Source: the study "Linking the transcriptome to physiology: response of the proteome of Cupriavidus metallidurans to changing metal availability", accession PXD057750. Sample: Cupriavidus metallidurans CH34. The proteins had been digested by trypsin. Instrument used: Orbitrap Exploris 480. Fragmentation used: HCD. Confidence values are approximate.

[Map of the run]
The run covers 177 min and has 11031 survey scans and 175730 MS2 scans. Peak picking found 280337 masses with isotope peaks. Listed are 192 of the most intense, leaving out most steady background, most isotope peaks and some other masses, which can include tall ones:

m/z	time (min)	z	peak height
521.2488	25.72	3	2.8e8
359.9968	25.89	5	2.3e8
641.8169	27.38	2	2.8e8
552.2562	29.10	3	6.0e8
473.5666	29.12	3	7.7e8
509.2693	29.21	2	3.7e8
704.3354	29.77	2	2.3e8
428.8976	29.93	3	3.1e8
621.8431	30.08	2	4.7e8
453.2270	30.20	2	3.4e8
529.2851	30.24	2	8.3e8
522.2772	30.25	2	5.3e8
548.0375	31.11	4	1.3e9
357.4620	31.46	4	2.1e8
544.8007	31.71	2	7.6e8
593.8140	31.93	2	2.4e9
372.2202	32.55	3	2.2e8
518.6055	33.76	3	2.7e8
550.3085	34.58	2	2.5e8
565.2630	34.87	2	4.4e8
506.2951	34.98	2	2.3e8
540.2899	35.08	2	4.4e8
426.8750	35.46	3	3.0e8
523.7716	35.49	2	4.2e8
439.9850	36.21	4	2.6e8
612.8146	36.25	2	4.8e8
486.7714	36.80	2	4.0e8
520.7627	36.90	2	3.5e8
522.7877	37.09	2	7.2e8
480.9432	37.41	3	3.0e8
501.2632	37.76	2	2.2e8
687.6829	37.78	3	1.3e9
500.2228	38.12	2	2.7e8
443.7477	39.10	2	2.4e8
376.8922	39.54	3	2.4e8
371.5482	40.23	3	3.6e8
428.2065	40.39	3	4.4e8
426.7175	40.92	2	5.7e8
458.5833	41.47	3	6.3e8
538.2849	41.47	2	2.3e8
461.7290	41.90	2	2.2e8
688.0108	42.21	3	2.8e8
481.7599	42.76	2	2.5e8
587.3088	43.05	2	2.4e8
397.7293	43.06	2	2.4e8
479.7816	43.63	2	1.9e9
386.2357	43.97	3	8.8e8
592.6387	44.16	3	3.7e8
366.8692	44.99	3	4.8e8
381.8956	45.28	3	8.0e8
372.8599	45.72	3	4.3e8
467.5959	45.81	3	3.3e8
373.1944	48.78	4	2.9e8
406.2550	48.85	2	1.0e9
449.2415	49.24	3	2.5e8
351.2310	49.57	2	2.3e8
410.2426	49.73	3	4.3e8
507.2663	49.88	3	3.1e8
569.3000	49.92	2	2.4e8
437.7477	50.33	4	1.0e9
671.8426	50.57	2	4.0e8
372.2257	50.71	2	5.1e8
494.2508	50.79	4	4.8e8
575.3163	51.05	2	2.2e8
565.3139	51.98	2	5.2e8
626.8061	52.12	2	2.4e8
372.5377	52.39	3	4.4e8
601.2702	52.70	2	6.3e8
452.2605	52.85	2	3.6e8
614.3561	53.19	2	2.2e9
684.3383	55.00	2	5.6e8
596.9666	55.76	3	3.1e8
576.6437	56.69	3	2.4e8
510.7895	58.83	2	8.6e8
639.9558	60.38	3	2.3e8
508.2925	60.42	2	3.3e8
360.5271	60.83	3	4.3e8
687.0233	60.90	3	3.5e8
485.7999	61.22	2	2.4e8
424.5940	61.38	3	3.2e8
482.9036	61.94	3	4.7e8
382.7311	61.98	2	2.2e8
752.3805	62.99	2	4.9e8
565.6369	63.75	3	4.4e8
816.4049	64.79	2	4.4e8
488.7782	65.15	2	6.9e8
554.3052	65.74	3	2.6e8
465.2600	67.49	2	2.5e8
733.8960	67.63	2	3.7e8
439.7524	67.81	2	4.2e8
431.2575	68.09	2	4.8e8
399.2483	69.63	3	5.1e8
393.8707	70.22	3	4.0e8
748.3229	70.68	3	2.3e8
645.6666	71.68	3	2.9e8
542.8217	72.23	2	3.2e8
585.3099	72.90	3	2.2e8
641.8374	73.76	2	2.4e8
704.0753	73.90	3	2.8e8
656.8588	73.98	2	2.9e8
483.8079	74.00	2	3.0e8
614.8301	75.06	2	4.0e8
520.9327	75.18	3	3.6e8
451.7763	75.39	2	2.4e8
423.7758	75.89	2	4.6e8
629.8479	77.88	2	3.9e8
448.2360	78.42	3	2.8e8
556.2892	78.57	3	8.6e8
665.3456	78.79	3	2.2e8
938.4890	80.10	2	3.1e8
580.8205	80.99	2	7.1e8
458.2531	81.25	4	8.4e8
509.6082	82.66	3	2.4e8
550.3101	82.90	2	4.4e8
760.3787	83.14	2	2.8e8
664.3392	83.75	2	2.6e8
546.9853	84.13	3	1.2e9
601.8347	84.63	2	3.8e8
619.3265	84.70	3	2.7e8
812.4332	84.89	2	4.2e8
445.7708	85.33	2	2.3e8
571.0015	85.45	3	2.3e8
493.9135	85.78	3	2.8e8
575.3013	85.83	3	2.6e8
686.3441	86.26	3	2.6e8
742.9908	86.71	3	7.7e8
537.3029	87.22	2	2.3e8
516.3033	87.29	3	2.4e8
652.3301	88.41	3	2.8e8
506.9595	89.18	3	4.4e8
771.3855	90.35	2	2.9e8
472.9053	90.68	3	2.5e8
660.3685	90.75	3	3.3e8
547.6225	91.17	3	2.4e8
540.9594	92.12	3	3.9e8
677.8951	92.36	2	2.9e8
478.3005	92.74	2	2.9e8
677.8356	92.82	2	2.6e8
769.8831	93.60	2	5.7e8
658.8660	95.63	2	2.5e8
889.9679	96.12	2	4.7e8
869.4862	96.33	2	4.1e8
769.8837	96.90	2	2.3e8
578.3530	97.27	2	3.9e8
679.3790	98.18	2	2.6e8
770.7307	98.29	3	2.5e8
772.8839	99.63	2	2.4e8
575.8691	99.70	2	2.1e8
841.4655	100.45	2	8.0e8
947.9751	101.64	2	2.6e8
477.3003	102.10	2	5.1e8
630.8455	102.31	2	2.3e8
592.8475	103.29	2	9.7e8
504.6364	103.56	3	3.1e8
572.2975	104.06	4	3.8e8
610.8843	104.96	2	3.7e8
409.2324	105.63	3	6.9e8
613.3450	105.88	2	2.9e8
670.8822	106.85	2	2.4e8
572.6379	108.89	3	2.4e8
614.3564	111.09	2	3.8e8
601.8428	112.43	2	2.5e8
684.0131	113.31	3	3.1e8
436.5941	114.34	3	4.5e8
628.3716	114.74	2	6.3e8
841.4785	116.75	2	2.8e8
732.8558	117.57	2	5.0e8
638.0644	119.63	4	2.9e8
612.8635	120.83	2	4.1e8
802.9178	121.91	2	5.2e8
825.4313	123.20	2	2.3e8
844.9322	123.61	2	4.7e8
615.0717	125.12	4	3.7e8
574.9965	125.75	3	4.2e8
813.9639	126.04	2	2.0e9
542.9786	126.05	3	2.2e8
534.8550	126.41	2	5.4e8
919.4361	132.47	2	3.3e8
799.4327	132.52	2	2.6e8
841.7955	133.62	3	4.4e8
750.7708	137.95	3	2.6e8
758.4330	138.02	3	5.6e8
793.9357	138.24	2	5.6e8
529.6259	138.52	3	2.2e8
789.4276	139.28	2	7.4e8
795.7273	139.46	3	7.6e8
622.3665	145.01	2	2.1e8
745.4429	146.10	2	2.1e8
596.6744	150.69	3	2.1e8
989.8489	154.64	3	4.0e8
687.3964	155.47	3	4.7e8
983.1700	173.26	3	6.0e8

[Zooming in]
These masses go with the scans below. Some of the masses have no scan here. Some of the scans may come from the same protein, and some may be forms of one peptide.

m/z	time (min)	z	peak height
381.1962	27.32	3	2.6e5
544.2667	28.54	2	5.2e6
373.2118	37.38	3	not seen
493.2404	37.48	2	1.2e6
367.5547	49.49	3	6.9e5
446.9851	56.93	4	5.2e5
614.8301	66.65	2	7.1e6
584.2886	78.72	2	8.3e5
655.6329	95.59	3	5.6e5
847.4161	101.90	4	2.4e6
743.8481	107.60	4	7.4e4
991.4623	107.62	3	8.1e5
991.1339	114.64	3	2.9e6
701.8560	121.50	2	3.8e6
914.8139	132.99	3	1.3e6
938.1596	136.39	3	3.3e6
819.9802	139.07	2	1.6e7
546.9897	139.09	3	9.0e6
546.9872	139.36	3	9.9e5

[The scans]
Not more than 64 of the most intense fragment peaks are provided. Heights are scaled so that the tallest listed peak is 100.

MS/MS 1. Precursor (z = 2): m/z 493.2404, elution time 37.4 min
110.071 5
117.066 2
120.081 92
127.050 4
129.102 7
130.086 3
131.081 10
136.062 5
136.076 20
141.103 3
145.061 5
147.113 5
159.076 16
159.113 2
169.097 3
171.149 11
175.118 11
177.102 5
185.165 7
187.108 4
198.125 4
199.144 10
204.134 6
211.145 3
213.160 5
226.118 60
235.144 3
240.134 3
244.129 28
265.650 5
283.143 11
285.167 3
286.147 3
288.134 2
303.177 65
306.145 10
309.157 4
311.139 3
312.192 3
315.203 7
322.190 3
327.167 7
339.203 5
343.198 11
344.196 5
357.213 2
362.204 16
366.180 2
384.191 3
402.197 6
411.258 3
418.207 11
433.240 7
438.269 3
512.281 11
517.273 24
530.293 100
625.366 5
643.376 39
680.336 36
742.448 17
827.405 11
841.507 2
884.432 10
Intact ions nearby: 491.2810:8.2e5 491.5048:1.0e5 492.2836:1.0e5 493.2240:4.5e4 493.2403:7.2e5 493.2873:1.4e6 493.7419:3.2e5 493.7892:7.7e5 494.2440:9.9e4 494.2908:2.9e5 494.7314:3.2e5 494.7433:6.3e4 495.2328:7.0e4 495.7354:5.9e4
Ions assigned:
* 175.118 = y1 +R
* 303.177 = y2 +Q
* 418.207 = y3 +D
* 517.273 = y4 +V
* 680.336 = y5 +Y
* 827.405 = y6 +F
* 884.432 = y7 +G
* 159.076 = b2 +TG
* 306.145 = b3 +F
* 285.167 = y2-H2O
* 288.134 = b3-H2O
* 131.081 = a2
* 283.143 = int. FY-CO
* 311.139 = int. FY
* 120.081 = imm(F)
* 136.076 = imm(Y)
Top candidate: TGFYVDQR
Confidence: 99%
Protein: SAM-dependent methyltransferase (Rmet_0223, Q1LRW7)
Another precursor seems to contribute: GSVVLPAGTGK (2+, m/z 493.29): b2 145.061, y1 147.113, y2 204.134, b3 244.129, b4 343.198, y4 362.204, y5 433.240, y6 530.293, y7 643.376, y8 742.448

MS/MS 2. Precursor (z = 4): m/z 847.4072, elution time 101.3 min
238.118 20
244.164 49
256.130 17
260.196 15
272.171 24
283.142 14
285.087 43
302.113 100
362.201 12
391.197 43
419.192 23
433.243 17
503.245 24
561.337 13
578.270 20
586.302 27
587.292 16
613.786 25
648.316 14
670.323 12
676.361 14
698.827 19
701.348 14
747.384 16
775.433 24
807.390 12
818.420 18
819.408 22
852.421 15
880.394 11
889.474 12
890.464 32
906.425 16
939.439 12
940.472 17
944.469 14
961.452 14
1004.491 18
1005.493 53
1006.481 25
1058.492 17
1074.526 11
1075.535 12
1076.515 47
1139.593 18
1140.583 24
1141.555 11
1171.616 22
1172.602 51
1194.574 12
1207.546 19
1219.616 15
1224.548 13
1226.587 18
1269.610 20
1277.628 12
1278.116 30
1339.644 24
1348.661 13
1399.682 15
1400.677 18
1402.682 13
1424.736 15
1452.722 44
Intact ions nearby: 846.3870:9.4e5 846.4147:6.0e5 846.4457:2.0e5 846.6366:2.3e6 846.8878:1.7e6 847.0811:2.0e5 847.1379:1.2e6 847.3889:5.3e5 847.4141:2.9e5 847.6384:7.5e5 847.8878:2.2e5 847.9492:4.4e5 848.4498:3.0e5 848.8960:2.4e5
Ions assigned:
* 362.201 = y4
* 433.243 = y5 +A
* 561.337 = y6 +K
* 676.361 = y7 +D
* 775.433 = y8 +V
* 890.464 = y9 +D
* 1005.493 = y10 +N[Deamidated]
* 503.245 = y10²⁺
* 1076.515 = y11 +A
* 1207.546 = y12 +M
* 1277.628 = y24²⁺
* 906.425 = y25³⁺ +Y
* 302.113 = b2 +WD
* 670.323 = b6
* 272.171 = y6-H2O²⁺
* 1058.492 = y11-H2O
* 238.118 = int. PTG-H2O
* 256.130 = int. PTG
* 419.192 = int. PTGY
Top candidate: WDLPTGYPATNLHTENLQQMAN[Deamidated]DVDKATGGK
Confidence: 80%
Protein: TRAP-type transporter, periplasmic component / DctP analogue (Rmet_1874, Q1LM73), if the peptide is right

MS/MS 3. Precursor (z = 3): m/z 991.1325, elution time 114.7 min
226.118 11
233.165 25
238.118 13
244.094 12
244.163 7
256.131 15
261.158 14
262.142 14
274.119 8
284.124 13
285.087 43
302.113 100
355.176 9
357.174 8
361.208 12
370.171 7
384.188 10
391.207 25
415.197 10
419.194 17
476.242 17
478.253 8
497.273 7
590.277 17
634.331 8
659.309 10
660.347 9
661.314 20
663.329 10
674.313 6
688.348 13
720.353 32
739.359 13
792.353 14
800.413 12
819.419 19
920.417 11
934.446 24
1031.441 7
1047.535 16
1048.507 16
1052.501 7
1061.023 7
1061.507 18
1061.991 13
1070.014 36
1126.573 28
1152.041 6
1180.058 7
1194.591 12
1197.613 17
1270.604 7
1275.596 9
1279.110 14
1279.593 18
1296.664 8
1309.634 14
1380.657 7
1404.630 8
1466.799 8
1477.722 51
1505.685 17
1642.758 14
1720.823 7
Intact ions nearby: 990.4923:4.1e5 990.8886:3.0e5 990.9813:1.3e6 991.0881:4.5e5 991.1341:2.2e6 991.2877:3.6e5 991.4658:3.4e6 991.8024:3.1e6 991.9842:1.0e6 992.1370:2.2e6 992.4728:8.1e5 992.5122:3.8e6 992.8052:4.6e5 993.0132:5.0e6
Ions assigned:
* 262.142 = y2 +DK
* 361.208 = y3 +V
* 476.242 = y4 +D
* 590.277 = y5 +N
* 661.314 = y6 +A
* 792.353 = y7 +M
* 920.417 = y8 +Q
* 1275.596 = y11 +NLQ
* 1404.630 = y12 +E
* 1505.685 = y13 +T
* 1642.758 = y14 +H
* 1070.014 = y19²⁺
* 1180.058 = y21²⁺ +GY
* 1279.110 = y23²⁺ +PT
* 302.113 = b2 +WD
* 415.197 = b3 +L
* 1031.441 = y9-NH3
* 1061.023 = y19-H2O²⁺
* 1061.507 = y19-NH3²⁺
* 1270.604 = y23-NH3²⁺
* 274.119 = a2
* 238.118 = int. PTG-H2O
* 256.131 = int. PTG
* 357.174 = int. ENL
* 384.188 = int. PATN
* 419.194 = int. PTGY
* 497.273 = int. PATNL
* 634.331 = int. PATNLH
Top candidate: WDLPTGYPATNLHTENLQQMANDVDK
Confidence: 99%
Protein: TRAP-type transporter, periplasmic component / DctP analogue (Rmet_1874, Q1LM73)
Another precursor seems to contribute: LFGGEPANFLDVGGGATTEK (2+, m/z 990.49): b2 261.158, y4 478.253, y7 663.329, y8 720.353, y9 819.419, y10 934.446, y11 1047.535, y12 1194.591

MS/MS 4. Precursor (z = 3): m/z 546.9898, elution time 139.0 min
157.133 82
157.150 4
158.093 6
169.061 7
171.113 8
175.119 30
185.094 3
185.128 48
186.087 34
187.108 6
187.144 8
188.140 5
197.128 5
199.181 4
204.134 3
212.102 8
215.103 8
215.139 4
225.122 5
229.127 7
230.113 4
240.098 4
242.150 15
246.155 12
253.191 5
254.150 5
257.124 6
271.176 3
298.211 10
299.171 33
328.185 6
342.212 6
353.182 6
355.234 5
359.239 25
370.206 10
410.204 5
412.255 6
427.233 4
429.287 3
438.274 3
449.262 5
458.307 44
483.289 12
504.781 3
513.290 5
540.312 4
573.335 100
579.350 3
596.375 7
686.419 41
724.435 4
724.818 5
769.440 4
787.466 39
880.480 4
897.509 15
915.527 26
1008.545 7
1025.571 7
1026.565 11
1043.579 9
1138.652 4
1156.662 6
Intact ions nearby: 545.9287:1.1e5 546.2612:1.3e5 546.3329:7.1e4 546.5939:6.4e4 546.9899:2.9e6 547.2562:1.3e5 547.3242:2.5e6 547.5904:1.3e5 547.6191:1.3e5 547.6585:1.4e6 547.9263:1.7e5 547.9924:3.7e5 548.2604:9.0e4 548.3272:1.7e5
Ions assigned:
* 175.119 = y1 +R
* 246.155 = y2 +A
* 359.239 = y3 +L
* 458.307 = y4 +V
* 573.335 = y5 +D
* 686.419 = y6 +I
* 787.466 = y7 +T
* 915.527 = y8 +Q
* 1043.579 = y9 +Q
* 1156.662 = y10 +L
* 185.128 = b2 +AL
* 298.211 = b3 +I
* 355.234 = b4 +G
* 483.289 = b5 +Q
* 596.375 = b6 +L
* 724.435 = b7 +Q
* 158.093 = y1-NH3
* 229.127 = y2-NH3
* 342.212 = y3-NH3
* 897.509 = y8-H2O
* 449.262 = y8-H2O²⁺
* 1025.571 = y9-H2O
* 1026.565 = y9-NH3
* 513.290 = y9-H2O²⁺
* 1138.652 = y10-H2O
* 579.350 = b6-NH3
* 157.133 = a2
* 171.113 = int. IG
* 186.087 = int. GQ
* 187.108 = int. DV-CO
* 187.144 = int. TI-CO
* 197.128 = int. TI-H2O
* 212.102 = int. QT-H2O
* 215.103 = int. DV
* 215.139 = int. TI
* 230.113 = int. QT
* 242.150 = int. QL
* 257.124 = int. QQ
* 299.171 = int. IGQ
* 328.185 = int. IDV
* 370.206 = int. QLQ
* 412.255 = int. LIGQ
Top candidate: ALIGQLQQTIDVLAR
Confidence: 99%
Protein: DUF883 domain-containing protein (Rmet_0094, Q1LS96)

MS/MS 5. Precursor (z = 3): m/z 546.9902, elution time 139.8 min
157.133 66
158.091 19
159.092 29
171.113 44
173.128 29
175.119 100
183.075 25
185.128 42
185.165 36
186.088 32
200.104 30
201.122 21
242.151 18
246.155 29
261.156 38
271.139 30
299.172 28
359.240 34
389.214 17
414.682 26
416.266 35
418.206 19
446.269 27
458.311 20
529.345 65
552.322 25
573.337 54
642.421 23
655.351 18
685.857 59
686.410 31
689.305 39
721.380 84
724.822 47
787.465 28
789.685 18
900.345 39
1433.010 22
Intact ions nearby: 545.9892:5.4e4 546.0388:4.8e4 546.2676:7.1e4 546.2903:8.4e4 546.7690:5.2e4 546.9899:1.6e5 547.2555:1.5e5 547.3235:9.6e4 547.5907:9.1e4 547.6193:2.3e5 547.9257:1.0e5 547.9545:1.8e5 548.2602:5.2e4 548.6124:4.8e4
Same precursor as scan 4. Recurring here: scan 4's b2, y1, y2, y3, y4, y5, y6 and y7.
Ions assigned:
* 175.119 = y1 +R
* 246.155 = y2 +A
* 359.240 = y3 +L
* 458.311 = y4 +V
* 573.337 = y5 +D
* 686.410 = y6 +I
* 787.465 = y7 +T
* 185.128 = b2 +AL
* 158.091 = y1-NH3
* 157.133 = a2
* 299.172 = int. IGQ
Top candidate: ALIGQLQQTIDVLAR
Confidence: 99%
Protein: DUF883 domain-containing protein (Rmet_0094, Q1LS96)

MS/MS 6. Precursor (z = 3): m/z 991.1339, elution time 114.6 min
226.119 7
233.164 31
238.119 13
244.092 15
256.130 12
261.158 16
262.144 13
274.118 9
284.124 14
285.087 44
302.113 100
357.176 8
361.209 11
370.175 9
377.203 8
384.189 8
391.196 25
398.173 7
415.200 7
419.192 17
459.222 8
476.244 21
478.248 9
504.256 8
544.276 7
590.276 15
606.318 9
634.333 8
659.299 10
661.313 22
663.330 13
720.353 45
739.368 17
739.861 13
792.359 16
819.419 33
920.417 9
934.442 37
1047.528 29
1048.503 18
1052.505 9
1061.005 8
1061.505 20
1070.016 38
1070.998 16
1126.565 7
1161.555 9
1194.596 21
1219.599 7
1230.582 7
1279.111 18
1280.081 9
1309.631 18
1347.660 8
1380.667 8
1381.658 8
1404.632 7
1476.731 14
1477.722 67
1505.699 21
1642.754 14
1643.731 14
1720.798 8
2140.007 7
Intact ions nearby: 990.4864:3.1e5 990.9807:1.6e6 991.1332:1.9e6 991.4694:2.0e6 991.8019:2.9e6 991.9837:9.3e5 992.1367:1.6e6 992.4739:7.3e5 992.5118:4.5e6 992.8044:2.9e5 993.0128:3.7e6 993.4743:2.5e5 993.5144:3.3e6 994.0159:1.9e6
The same precursor as scan 3 and at about the same time. The peaks in common include scan 3's y6, y7, y8, y12, y13, y14, y19²⁺ and y23²⁺.
Ions assigned:
* 262.144 = y2 +DK
* 361.209 = y3 +V
* 476.244 = y4 +D
* 590.276 = y5 +N
* 661.313 = y6 +A
* 792.359 = y7 +M
* 920.417 = y8 +Q
* 1161.555 = y10 +LQ
* 1404.632 = y12 +EN
* 1505.699 = y13 +T
* 1642.754 = y14 +H
* 1070.016 = y19²⁺
* 1230.582 = y22²⁺ +TGY
* 1279.111 = y23²⁺ +P
* 302.113 = b2 +WD
* 415.200 = b3 +L
* 1061.005 = y19-H2O²⁺
* 1061.505 = y19-NH3²⁺
* 274.118 = a2
* 238.119 = int. PTG-H2O
* 256.130 = int. PTG
* 357.176 = int. ENL
* 384.189 = int. PATN
* 419.192 = int. PTGY
* 634.333 = int. PATNLH
Top candidate: WDLPTGYPATNLHTENLQQMANDVDK
Confidence: 99%
Protein: TRAP-type transporter, periplasmic component / DctP analogue (Rmet_1874, Q1LM73)
Another precursor seems to contribute: LFGGEPANFLDVGGGATTEK (2+, m/z 990.49): b2 261.158, y3 377.203, y7 663.330, y8 720.353, y9 819.419, y15 1476.731

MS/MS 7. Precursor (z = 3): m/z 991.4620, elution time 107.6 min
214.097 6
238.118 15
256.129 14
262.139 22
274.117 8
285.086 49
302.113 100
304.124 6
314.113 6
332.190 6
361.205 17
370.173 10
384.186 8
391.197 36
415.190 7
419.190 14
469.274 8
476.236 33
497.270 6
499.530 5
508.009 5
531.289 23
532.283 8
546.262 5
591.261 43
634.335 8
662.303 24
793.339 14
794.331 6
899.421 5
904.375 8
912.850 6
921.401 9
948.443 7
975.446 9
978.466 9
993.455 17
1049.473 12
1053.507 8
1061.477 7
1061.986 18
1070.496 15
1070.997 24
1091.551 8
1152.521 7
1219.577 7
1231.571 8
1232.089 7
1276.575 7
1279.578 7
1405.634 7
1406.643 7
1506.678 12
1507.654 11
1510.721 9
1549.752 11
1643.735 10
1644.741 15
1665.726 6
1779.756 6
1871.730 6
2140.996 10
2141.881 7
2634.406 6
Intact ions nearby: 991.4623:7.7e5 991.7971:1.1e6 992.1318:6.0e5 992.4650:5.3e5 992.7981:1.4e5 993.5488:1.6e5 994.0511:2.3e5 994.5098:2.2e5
Against scan 6, the neutral mass is about 0.98 Da heavier. Shared peaks include scan 6's b2, b3, y2, y3 and y4. Moved by the same mass: scan 6's y5 to 591.261, y6 to 662.303, y7 to 793.339, y8 to 921.401, y12 to 1405.634.
Ions assigned:
* 262.139 = y2 +DK
* 361.205 = y3 +V
* 476.236 = y4 +D
* 591.261 = y5 +N[Deamidated]
* 662.303 = y6 +A
* 793.339 = y7 +M
* 921.401 = y8 +Q
* 1049.473 = y9 +Q
* 1276.575 = y11 +NL
* 1405.634 = y12 +E
* 1506.678 = y13 +T
* 1643.735 = y14 +H
* 1070.496 = y19²⁺
* 1279.578 = y23²⁺
* 302.113 = b2 +WD
* 415.190 = b3 +L
* 904.375 = y8-NH3
* 1061.477 = y19-H2O²⁺
* 1061.986 = y19-NH3²⁺
* 1549.752 = b14-H2O
* 274.117 = a2
* 238.118 = int. PTG-H2O
* 256.129 = int. PTG
* 384.186 = int. PATN
* 419.190 = int. PTGY
* 497.270 = int. PATNL
* 634.335 = int. PATNLH
* 1070.997 = y19²⁺ M+1
* 1406.643 = y12 M+1
* 1644.741 = y14 M+1
Top candidate: WDLPTGYPATNLHTENLQQMAN[Deamidated]DVDK
Confidence: 99%
Protein: TRAP-type transporter, periplasmic component / DctP analogue (Rmet_1874, Q1LM73)

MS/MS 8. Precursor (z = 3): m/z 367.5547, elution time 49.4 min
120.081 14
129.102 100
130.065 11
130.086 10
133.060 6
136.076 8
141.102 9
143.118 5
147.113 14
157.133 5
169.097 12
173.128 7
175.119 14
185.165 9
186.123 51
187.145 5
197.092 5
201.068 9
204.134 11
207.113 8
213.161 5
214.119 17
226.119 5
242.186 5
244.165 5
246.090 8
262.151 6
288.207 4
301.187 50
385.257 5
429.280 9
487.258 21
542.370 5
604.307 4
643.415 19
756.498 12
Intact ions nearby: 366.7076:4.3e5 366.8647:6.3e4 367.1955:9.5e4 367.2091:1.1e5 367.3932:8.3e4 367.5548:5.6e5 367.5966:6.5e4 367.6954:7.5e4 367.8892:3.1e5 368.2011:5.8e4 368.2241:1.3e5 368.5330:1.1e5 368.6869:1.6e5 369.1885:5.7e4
Ions assigned:
* 147.113 = y1 +K
* 204.134 = y2 +G
* 301.187 = y3 +P
* 429.280 = y4 +K
* 542.370 = y5 +L
* 643.415 = y6 +T
* 756.498 = y7 +I
* 246.090 = b2 +MN
* 129.102 = y1-H2O
* 130.086 = y1-NH3
* 186.123 = y2-H2O
Top candidate: MNVITLKPGK
Confidence: 99%
Protein: SAM-dependent methyltransferase (Rmet_0223, Q1LRW7)

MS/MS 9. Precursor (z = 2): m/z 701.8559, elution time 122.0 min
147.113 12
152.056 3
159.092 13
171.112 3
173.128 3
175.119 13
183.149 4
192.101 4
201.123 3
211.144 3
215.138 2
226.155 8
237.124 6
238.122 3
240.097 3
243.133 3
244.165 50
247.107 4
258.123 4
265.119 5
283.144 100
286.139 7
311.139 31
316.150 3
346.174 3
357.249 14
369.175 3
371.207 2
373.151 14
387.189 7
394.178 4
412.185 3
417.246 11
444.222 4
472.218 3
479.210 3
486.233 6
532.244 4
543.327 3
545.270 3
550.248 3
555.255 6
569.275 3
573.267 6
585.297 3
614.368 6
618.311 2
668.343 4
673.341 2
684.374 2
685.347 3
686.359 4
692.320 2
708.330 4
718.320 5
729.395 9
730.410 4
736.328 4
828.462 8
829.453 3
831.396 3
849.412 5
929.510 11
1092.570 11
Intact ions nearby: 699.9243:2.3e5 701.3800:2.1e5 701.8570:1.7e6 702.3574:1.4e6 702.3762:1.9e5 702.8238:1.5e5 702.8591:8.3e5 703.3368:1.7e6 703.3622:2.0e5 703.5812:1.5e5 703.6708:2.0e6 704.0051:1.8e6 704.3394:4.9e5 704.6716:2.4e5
Ions assigned:
* 147.113 = y1 +K
* 244.165 = y2 +P
* 357.249 = y3 +L
* 543.327 = y4 +W
* 614.368 = y5 +A
* 729.395 = y6 +D
* 828.462 = y7 +V
* 929.510 = y8 +T
* 1092.570 = y9 +Y
* 311.139 = b2 +YF
* 226.155 = y2-H2O
* 283.144 = a2
* 173.128 = int. TV-CO
* 183.149 = int. LP-CO
* 201.123 = int. TV
* 211.144 = int. LP
* 237.124 = int. YT-CO
* 247.107 = int. YT-H2O
* 258.123 = int. AW
* 265.119 = int. YT
* 286.139 = int. VDA
* 316.150 = int. TVD
* 371.207 = int. AWL
* 373.151 = int. DAW
* 387.189 = int. TVDA
* 394.178 = int. FYT-H2O
* 412.185 = int. FYT
* 472.218 = int. VDAW
* 479.210 = int. YTVD
* 486.233 = int. DAWL
* 159.092 = imm(W)
Top candidate: YFYTVDAWLPK
Confidence: 99%
Protein: TRAP-type transporter, periplasmic component / DctP analogue (Rmet_1874, Q1LM73)

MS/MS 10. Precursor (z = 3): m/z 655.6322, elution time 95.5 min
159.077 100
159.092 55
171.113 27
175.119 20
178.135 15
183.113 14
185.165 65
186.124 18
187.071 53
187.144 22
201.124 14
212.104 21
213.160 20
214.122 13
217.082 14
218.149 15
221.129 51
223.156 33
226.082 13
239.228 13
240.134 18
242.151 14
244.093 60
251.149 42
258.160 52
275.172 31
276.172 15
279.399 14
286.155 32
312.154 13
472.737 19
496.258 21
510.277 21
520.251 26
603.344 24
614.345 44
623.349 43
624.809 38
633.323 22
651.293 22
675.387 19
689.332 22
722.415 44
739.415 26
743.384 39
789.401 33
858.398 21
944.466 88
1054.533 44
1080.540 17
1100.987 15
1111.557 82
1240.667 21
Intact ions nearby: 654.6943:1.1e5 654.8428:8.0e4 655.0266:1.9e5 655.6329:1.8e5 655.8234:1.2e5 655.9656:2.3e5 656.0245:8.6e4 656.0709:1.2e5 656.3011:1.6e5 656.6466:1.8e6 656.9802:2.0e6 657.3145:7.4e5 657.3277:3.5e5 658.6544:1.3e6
Ions assigned:
* 496.258 = y4
* 633.323 = y5 +H
* 944.466 = y8 +PVD
* 472.737 = y8²⁺
* 286.155 = b2 +VW
* 276.172 = y2-H2O
* 258.160 = a2
* 159.092 = imm(W)
Top candidate: VWTFDENEPVDHAMFK
Confidence: 75%
Protein: SAM-dependent methyltransferase (Rmet_0223, Q1LRW7), if the peptide is right

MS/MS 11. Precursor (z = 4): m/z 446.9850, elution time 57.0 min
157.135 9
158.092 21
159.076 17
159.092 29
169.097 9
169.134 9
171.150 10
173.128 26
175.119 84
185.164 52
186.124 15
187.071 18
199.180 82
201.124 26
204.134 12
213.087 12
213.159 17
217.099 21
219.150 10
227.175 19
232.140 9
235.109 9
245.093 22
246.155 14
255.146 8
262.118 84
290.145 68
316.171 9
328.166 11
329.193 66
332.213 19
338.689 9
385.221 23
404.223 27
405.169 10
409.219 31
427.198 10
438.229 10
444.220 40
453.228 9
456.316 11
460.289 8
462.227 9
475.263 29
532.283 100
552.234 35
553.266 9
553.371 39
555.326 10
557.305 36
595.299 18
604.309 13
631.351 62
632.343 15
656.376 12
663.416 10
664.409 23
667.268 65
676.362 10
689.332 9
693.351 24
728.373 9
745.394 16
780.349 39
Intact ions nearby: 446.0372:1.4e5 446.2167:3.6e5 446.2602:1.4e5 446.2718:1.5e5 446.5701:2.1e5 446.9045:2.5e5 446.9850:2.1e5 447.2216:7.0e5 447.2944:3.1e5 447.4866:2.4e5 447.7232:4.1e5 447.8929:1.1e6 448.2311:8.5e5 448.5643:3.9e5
Ions assigned:
* 175.119 = y1 +R
* 232.140 = y2 +G
* 462.227 = y4 +TE
* 604.309 = y6 +AA
* 438.229 = y9²⁺ +TGI
* 676.362 = b5
* 338.689 = b5²⁺
* 158.092 = y1-NH3
* 444.220 = y4-H2O
* 689.332 = y13-NH3²⁺
* 159.092 = imm(W)
Top candidate: RHPWVYATGIAATEGR
Confidence: 90%
Protein: SAM-dependent methyltransferase (Rmet_0223, Q1LRW7)

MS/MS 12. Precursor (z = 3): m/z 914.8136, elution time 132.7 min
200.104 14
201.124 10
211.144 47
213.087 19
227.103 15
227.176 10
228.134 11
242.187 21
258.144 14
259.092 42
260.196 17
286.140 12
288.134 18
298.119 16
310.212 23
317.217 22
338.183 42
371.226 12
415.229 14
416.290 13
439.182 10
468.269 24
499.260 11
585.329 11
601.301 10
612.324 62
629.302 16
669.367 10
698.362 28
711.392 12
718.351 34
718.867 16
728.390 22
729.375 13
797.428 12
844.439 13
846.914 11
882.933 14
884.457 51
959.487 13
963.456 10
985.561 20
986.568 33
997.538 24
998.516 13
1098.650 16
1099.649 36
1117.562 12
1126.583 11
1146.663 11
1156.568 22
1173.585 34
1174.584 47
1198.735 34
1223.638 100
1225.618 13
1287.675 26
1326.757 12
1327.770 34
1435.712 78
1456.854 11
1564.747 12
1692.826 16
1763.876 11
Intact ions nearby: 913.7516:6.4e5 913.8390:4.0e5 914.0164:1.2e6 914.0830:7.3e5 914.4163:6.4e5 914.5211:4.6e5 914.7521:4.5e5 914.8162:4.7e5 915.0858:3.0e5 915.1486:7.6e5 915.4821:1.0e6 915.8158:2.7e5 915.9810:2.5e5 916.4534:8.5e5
Ions assigned:
* 468.269 = y4
* 698.362 = y6 +TE
* 797.428 = y7 +V
* 884.457 = y8 +S
* 997.538 = y9 +L
* 1126.583 = y10 +E
* 1223.638 = y11 +P
* 612.324 = y11²⁺
* 1435.712 = y13 +PD
* 718.351 = y13²⁺
* 1564.747 = y14 +E
* 1692.826 = y16 +GA
* 846.914 = y16²⁺
* 1763.876 = y17 +A
* 200.104 = int. AGA
* 258.144 = int. VTG
* 310.212 = int. PLV
* 371.226 = int. LVTG
* 439.182 = int. EPDP
Top candidate: EGLPLVTGVLAGAEPDPELSVTEHGVR
Confidence: 90%
Protein: SAM-dependent methyltransferase (Rmet_0223, Q1LRW7)

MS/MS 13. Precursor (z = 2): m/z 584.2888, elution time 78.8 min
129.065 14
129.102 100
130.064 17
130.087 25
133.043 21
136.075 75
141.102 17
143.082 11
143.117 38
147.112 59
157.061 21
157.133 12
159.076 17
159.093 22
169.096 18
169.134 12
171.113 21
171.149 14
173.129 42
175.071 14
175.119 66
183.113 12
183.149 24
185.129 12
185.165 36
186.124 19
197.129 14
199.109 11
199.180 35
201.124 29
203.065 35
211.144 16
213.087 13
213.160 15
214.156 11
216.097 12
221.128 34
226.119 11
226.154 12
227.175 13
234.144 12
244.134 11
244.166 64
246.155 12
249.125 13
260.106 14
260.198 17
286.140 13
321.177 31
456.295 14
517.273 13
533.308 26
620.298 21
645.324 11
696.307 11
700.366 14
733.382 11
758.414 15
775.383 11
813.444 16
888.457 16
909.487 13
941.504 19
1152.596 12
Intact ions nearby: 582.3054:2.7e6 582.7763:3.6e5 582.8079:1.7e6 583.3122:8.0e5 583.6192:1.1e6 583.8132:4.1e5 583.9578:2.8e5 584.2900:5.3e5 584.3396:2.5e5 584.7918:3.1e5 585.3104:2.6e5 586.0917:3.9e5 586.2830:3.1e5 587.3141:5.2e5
Ions assigned: none
Top candidate: none found

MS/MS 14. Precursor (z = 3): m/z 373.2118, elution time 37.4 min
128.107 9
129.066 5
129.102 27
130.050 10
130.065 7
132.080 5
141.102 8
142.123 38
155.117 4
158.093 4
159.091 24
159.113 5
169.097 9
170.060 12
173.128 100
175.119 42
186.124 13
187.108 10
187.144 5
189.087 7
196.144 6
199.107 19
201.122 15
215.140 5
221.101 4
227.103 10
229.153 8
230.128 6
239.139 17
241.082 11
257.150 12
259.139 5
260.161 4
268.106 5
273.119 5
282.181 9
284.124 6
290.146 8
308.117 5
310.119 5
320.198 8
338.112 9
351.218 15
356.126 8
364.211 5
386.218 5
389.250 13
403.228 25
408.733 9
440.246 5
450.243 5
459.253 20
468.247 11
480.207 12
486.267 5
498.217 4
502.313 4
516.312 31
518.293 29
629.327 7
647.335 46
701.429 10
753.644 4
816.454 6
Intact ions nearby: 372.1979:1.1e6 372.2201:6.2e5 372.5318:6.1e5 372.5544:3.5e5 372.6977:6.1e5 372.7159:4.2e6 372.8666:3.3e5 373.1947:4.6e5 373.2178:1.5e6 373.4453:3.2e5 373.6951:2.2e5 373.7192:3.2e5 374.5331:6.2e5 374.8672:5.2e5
Ions assigned:
* 175.119 = y1 +R
* 290.146 = y2 +D
* 403.228 = y3 +L
* 516.312 = y4 +I
* 701.429 = y5 +K[Carbamidomethyl]
* 351.218 = y5²⁺
* 816.454 = y6 +D
* 408.733 = y6²⁺
* 459.253 = y7²⁺ +T
* 201.122 = b2 +TV
* 158.093 = y1-NH3
* 273.119 = y2-NH3
* 173.128 = a2
Top candidate: TVTDK[Carbamidomethyl]ILDR
Confidence: 90%
Protein: TRAP-type transporter, periplasmic component / DctP analogue (Rmet_1874, Q1LM73)

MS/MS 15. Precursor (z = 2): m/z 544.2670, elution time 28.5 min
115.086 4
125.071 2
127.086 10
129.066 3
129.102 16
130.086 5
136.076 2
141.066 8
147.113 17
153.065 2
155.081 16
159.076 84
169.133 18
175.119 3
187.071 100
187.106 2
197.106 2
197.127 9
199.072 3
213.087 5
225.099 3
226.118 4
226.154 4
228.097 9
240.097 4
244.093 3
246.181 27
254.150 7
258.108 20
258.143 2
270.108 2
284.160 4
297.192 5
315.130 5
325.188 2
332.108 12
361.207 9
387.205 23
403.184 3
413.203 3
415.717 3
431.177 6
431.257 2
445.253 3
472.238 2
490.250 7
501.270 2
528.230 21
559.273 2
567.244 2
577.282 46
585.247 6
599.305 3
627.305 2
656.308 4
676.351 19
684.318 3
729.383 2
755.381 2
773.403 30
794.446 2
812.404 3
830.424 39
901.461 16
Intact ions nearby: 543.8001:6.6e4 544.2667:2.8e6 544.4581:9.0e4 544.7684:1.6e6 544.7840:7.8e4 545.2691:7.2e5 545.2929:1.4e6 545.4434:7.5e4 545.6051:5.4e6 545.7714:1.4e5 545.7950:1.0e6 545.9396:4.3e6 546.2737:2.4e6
Ions assigned:
* 147.113 = y1 +K
* 246.181 = y2 +V
* 361.207 = y3 +D
* 490.250 = y4 +E
* 577.282 = y5 +S
* 676.351 = y6 +V
* 773.403 = y7 +P
* 387.205 = y7²⁺
* 830.424 = y8 +G
* 415.717 = y8²⁺
* 901.461 = y9 +A
* 187.071 = b2 +DA
* 258.108 = b3 +A
* 315.130 = b4 +G
* 129.102 = y1-H2O
* 130.086 = y1-NH3
* 472.238 = y4-H2O
* 559.273 = y5-H2O
* 240.097 = b3-H2O
* 159.076 = a2
* 127.086 = int. GP-CO
* 129.066 = int. AG
* 155.081 = int. GP
* 169.133 = int. PV-CO
* 187.106 = int. VS
* 197.127 = int. PV
* 226.118 = int. AGP
* 254.150 = int. GPV
* 284.160 = int. PVS
* 325.188 = int. AGPV
* 332.108 = int. SED
* 413.203 = int. PVSE
* 431.177 = int. VSED
* 528.230 = int. PVSED
Top candidate: DAAGPVSEDVK
Confidence: 99%
Protein: DUF883 domain-containing protein (Rmet_0094, Q1LS96)

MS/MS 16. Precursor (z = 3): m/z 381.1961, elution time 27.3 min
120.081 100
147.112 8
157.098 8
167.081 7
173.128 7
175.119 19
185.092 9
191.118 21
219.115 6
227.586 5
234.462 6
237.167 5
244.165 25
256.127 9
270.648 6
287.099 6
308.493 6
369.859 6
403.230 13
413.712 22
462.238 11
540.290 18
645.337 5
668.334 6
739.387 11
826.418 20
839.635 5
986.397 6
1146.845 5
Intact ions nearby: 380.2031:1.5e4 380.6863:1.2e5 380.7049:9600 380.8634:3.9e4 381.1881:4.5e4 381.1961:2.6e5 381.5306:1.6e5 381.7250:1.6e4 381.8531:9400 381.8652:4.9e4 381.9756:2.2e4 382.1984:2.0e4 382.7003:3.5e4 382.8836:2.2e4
Ions assigned:
* 175.119 = y1 +R
* 403.230 = y3 +ID
* 540.290 = y4 +H
* 270.648 = y4²⁺
* 739.387 = y6 +AQ
* 826.418 = y7 +S
* 413.712 = y7²⁺
* 462.238 = y8²⁺ +P
* 308.493 = y8³⁺
* 219.115 = b2 +FA
* 191.118 = a2
* 157.098 = int. PS-CO
* 167.081 = int. PS-H2O
* 185.092 = int. PS
* 256.127 = int. APS
* 120.081 = imm(F)
Top candidate: FAPSAQHIDR
Confidence: 99%
Protein: SAM-dependent methyltransferase (Rmet_0223, Q1LRW7)

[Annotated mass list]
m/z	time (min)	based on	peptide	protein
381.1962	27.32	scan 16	FAPSAQHIDR	SAM-dependent methyltransferase (Q1LRW7)
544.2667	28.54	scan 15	DAAGPVSEDVK	DUF883 domain-containing protein (Q1LS96)
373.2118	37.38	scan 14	TVTDK[Carbamidomethyl]ILDR	TRAP-type transporter, periplasmic component / DctP analogue (Q1LM73)
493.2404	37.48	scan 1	TGFYVDQR	SAM-dependent methyltransferase (Q1LRW7)
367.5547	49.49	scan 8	MNVITLKPGK	SAM-dependent methyltransferase (Q1LRW7)
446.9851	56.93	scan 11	RHPWVYATGIAATEGR	SAM-dependent methyltransferase (Q1LRW7)
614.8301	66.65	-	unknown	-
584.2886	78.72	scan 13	unknown	-
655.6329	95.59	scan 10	VWTFDENEPVDHAMFK (uncertain)	SAM-dependent methyltransferase (Q1LRW7), if the peptide is right
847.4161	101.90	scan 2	WDLPTGYPATNLHTENLQQMAN[Deamidated]DVDKATGGK (uncertain)	TRAP-type transporter, periplasmic component / DctP analogue (Q1LM73), if the peptide is right
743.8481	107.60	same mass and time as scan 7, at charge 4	WDLPTGYPATNLHTENLQQMAN[Deamidated]DVDK	TRAP-type transporter, periplasmic component / DctP analogue (Q1LM73)
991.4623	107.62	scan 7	WDLPTGYPATNLHTENLQQMAN[Deamidated]DVDK	TRAP-type transporter, periplasmic component / DctP analogue (Q1LM73)
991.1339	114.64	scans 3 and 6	WDLPTGYPATNLHTENLQQMANDVDK	TRAP-type transporter, periplasmic component / DctP analogue (Q1LM73)
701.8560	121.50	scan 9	YFYTVDAWLPK	TRAP-type transporter, periplasmic component / DctP analogue (Q1LM73)
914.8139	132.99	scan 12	EGLPLVTGVLAGAEPDPELSVTEHGVR	SAM-dependent methyltransferase (Q1LRW7)
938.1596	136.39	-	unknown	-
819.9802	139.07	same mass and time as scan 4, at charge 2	ALIGQLQQTIDVLAR	DUF883 domain-containing protein (Q1LS96)
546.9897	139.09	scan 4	ALIGQLQQTIDVLAR	DUF883 domain-containing protein (Q1LS96)
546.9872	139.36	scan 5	ALIGQLQQTIDVLAR	DUF883 domain-containing protein (Q1LS96)

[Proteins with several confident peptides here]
- Scans 1, 8, 11, 12 and 16: 5 peptides of SAM-dependent methyltransferase (Rmet_0223, Q1LRW7). These scans cover residues 1-10, 17-32, 166-192, 203-210 and 305-314 of its 397 residues. Scan 10 may belong here too.
- Scans 3, 6, 7, 9 and 14: 3 peptides of TRAP-type transporter, periplasmic component / DctP analogue (Rmet_1874, Q1LM73). These scans cover residues 30-55, 127-135 and 224-234 of its 327 residues. Scan 2 may belong here too.
- Scans 4, 5 and 15: 2 peptides of DUF883 domain-containing protein (Rmet_0094, Q1LS96). These scans cover residues 39-64 of its 144 residues.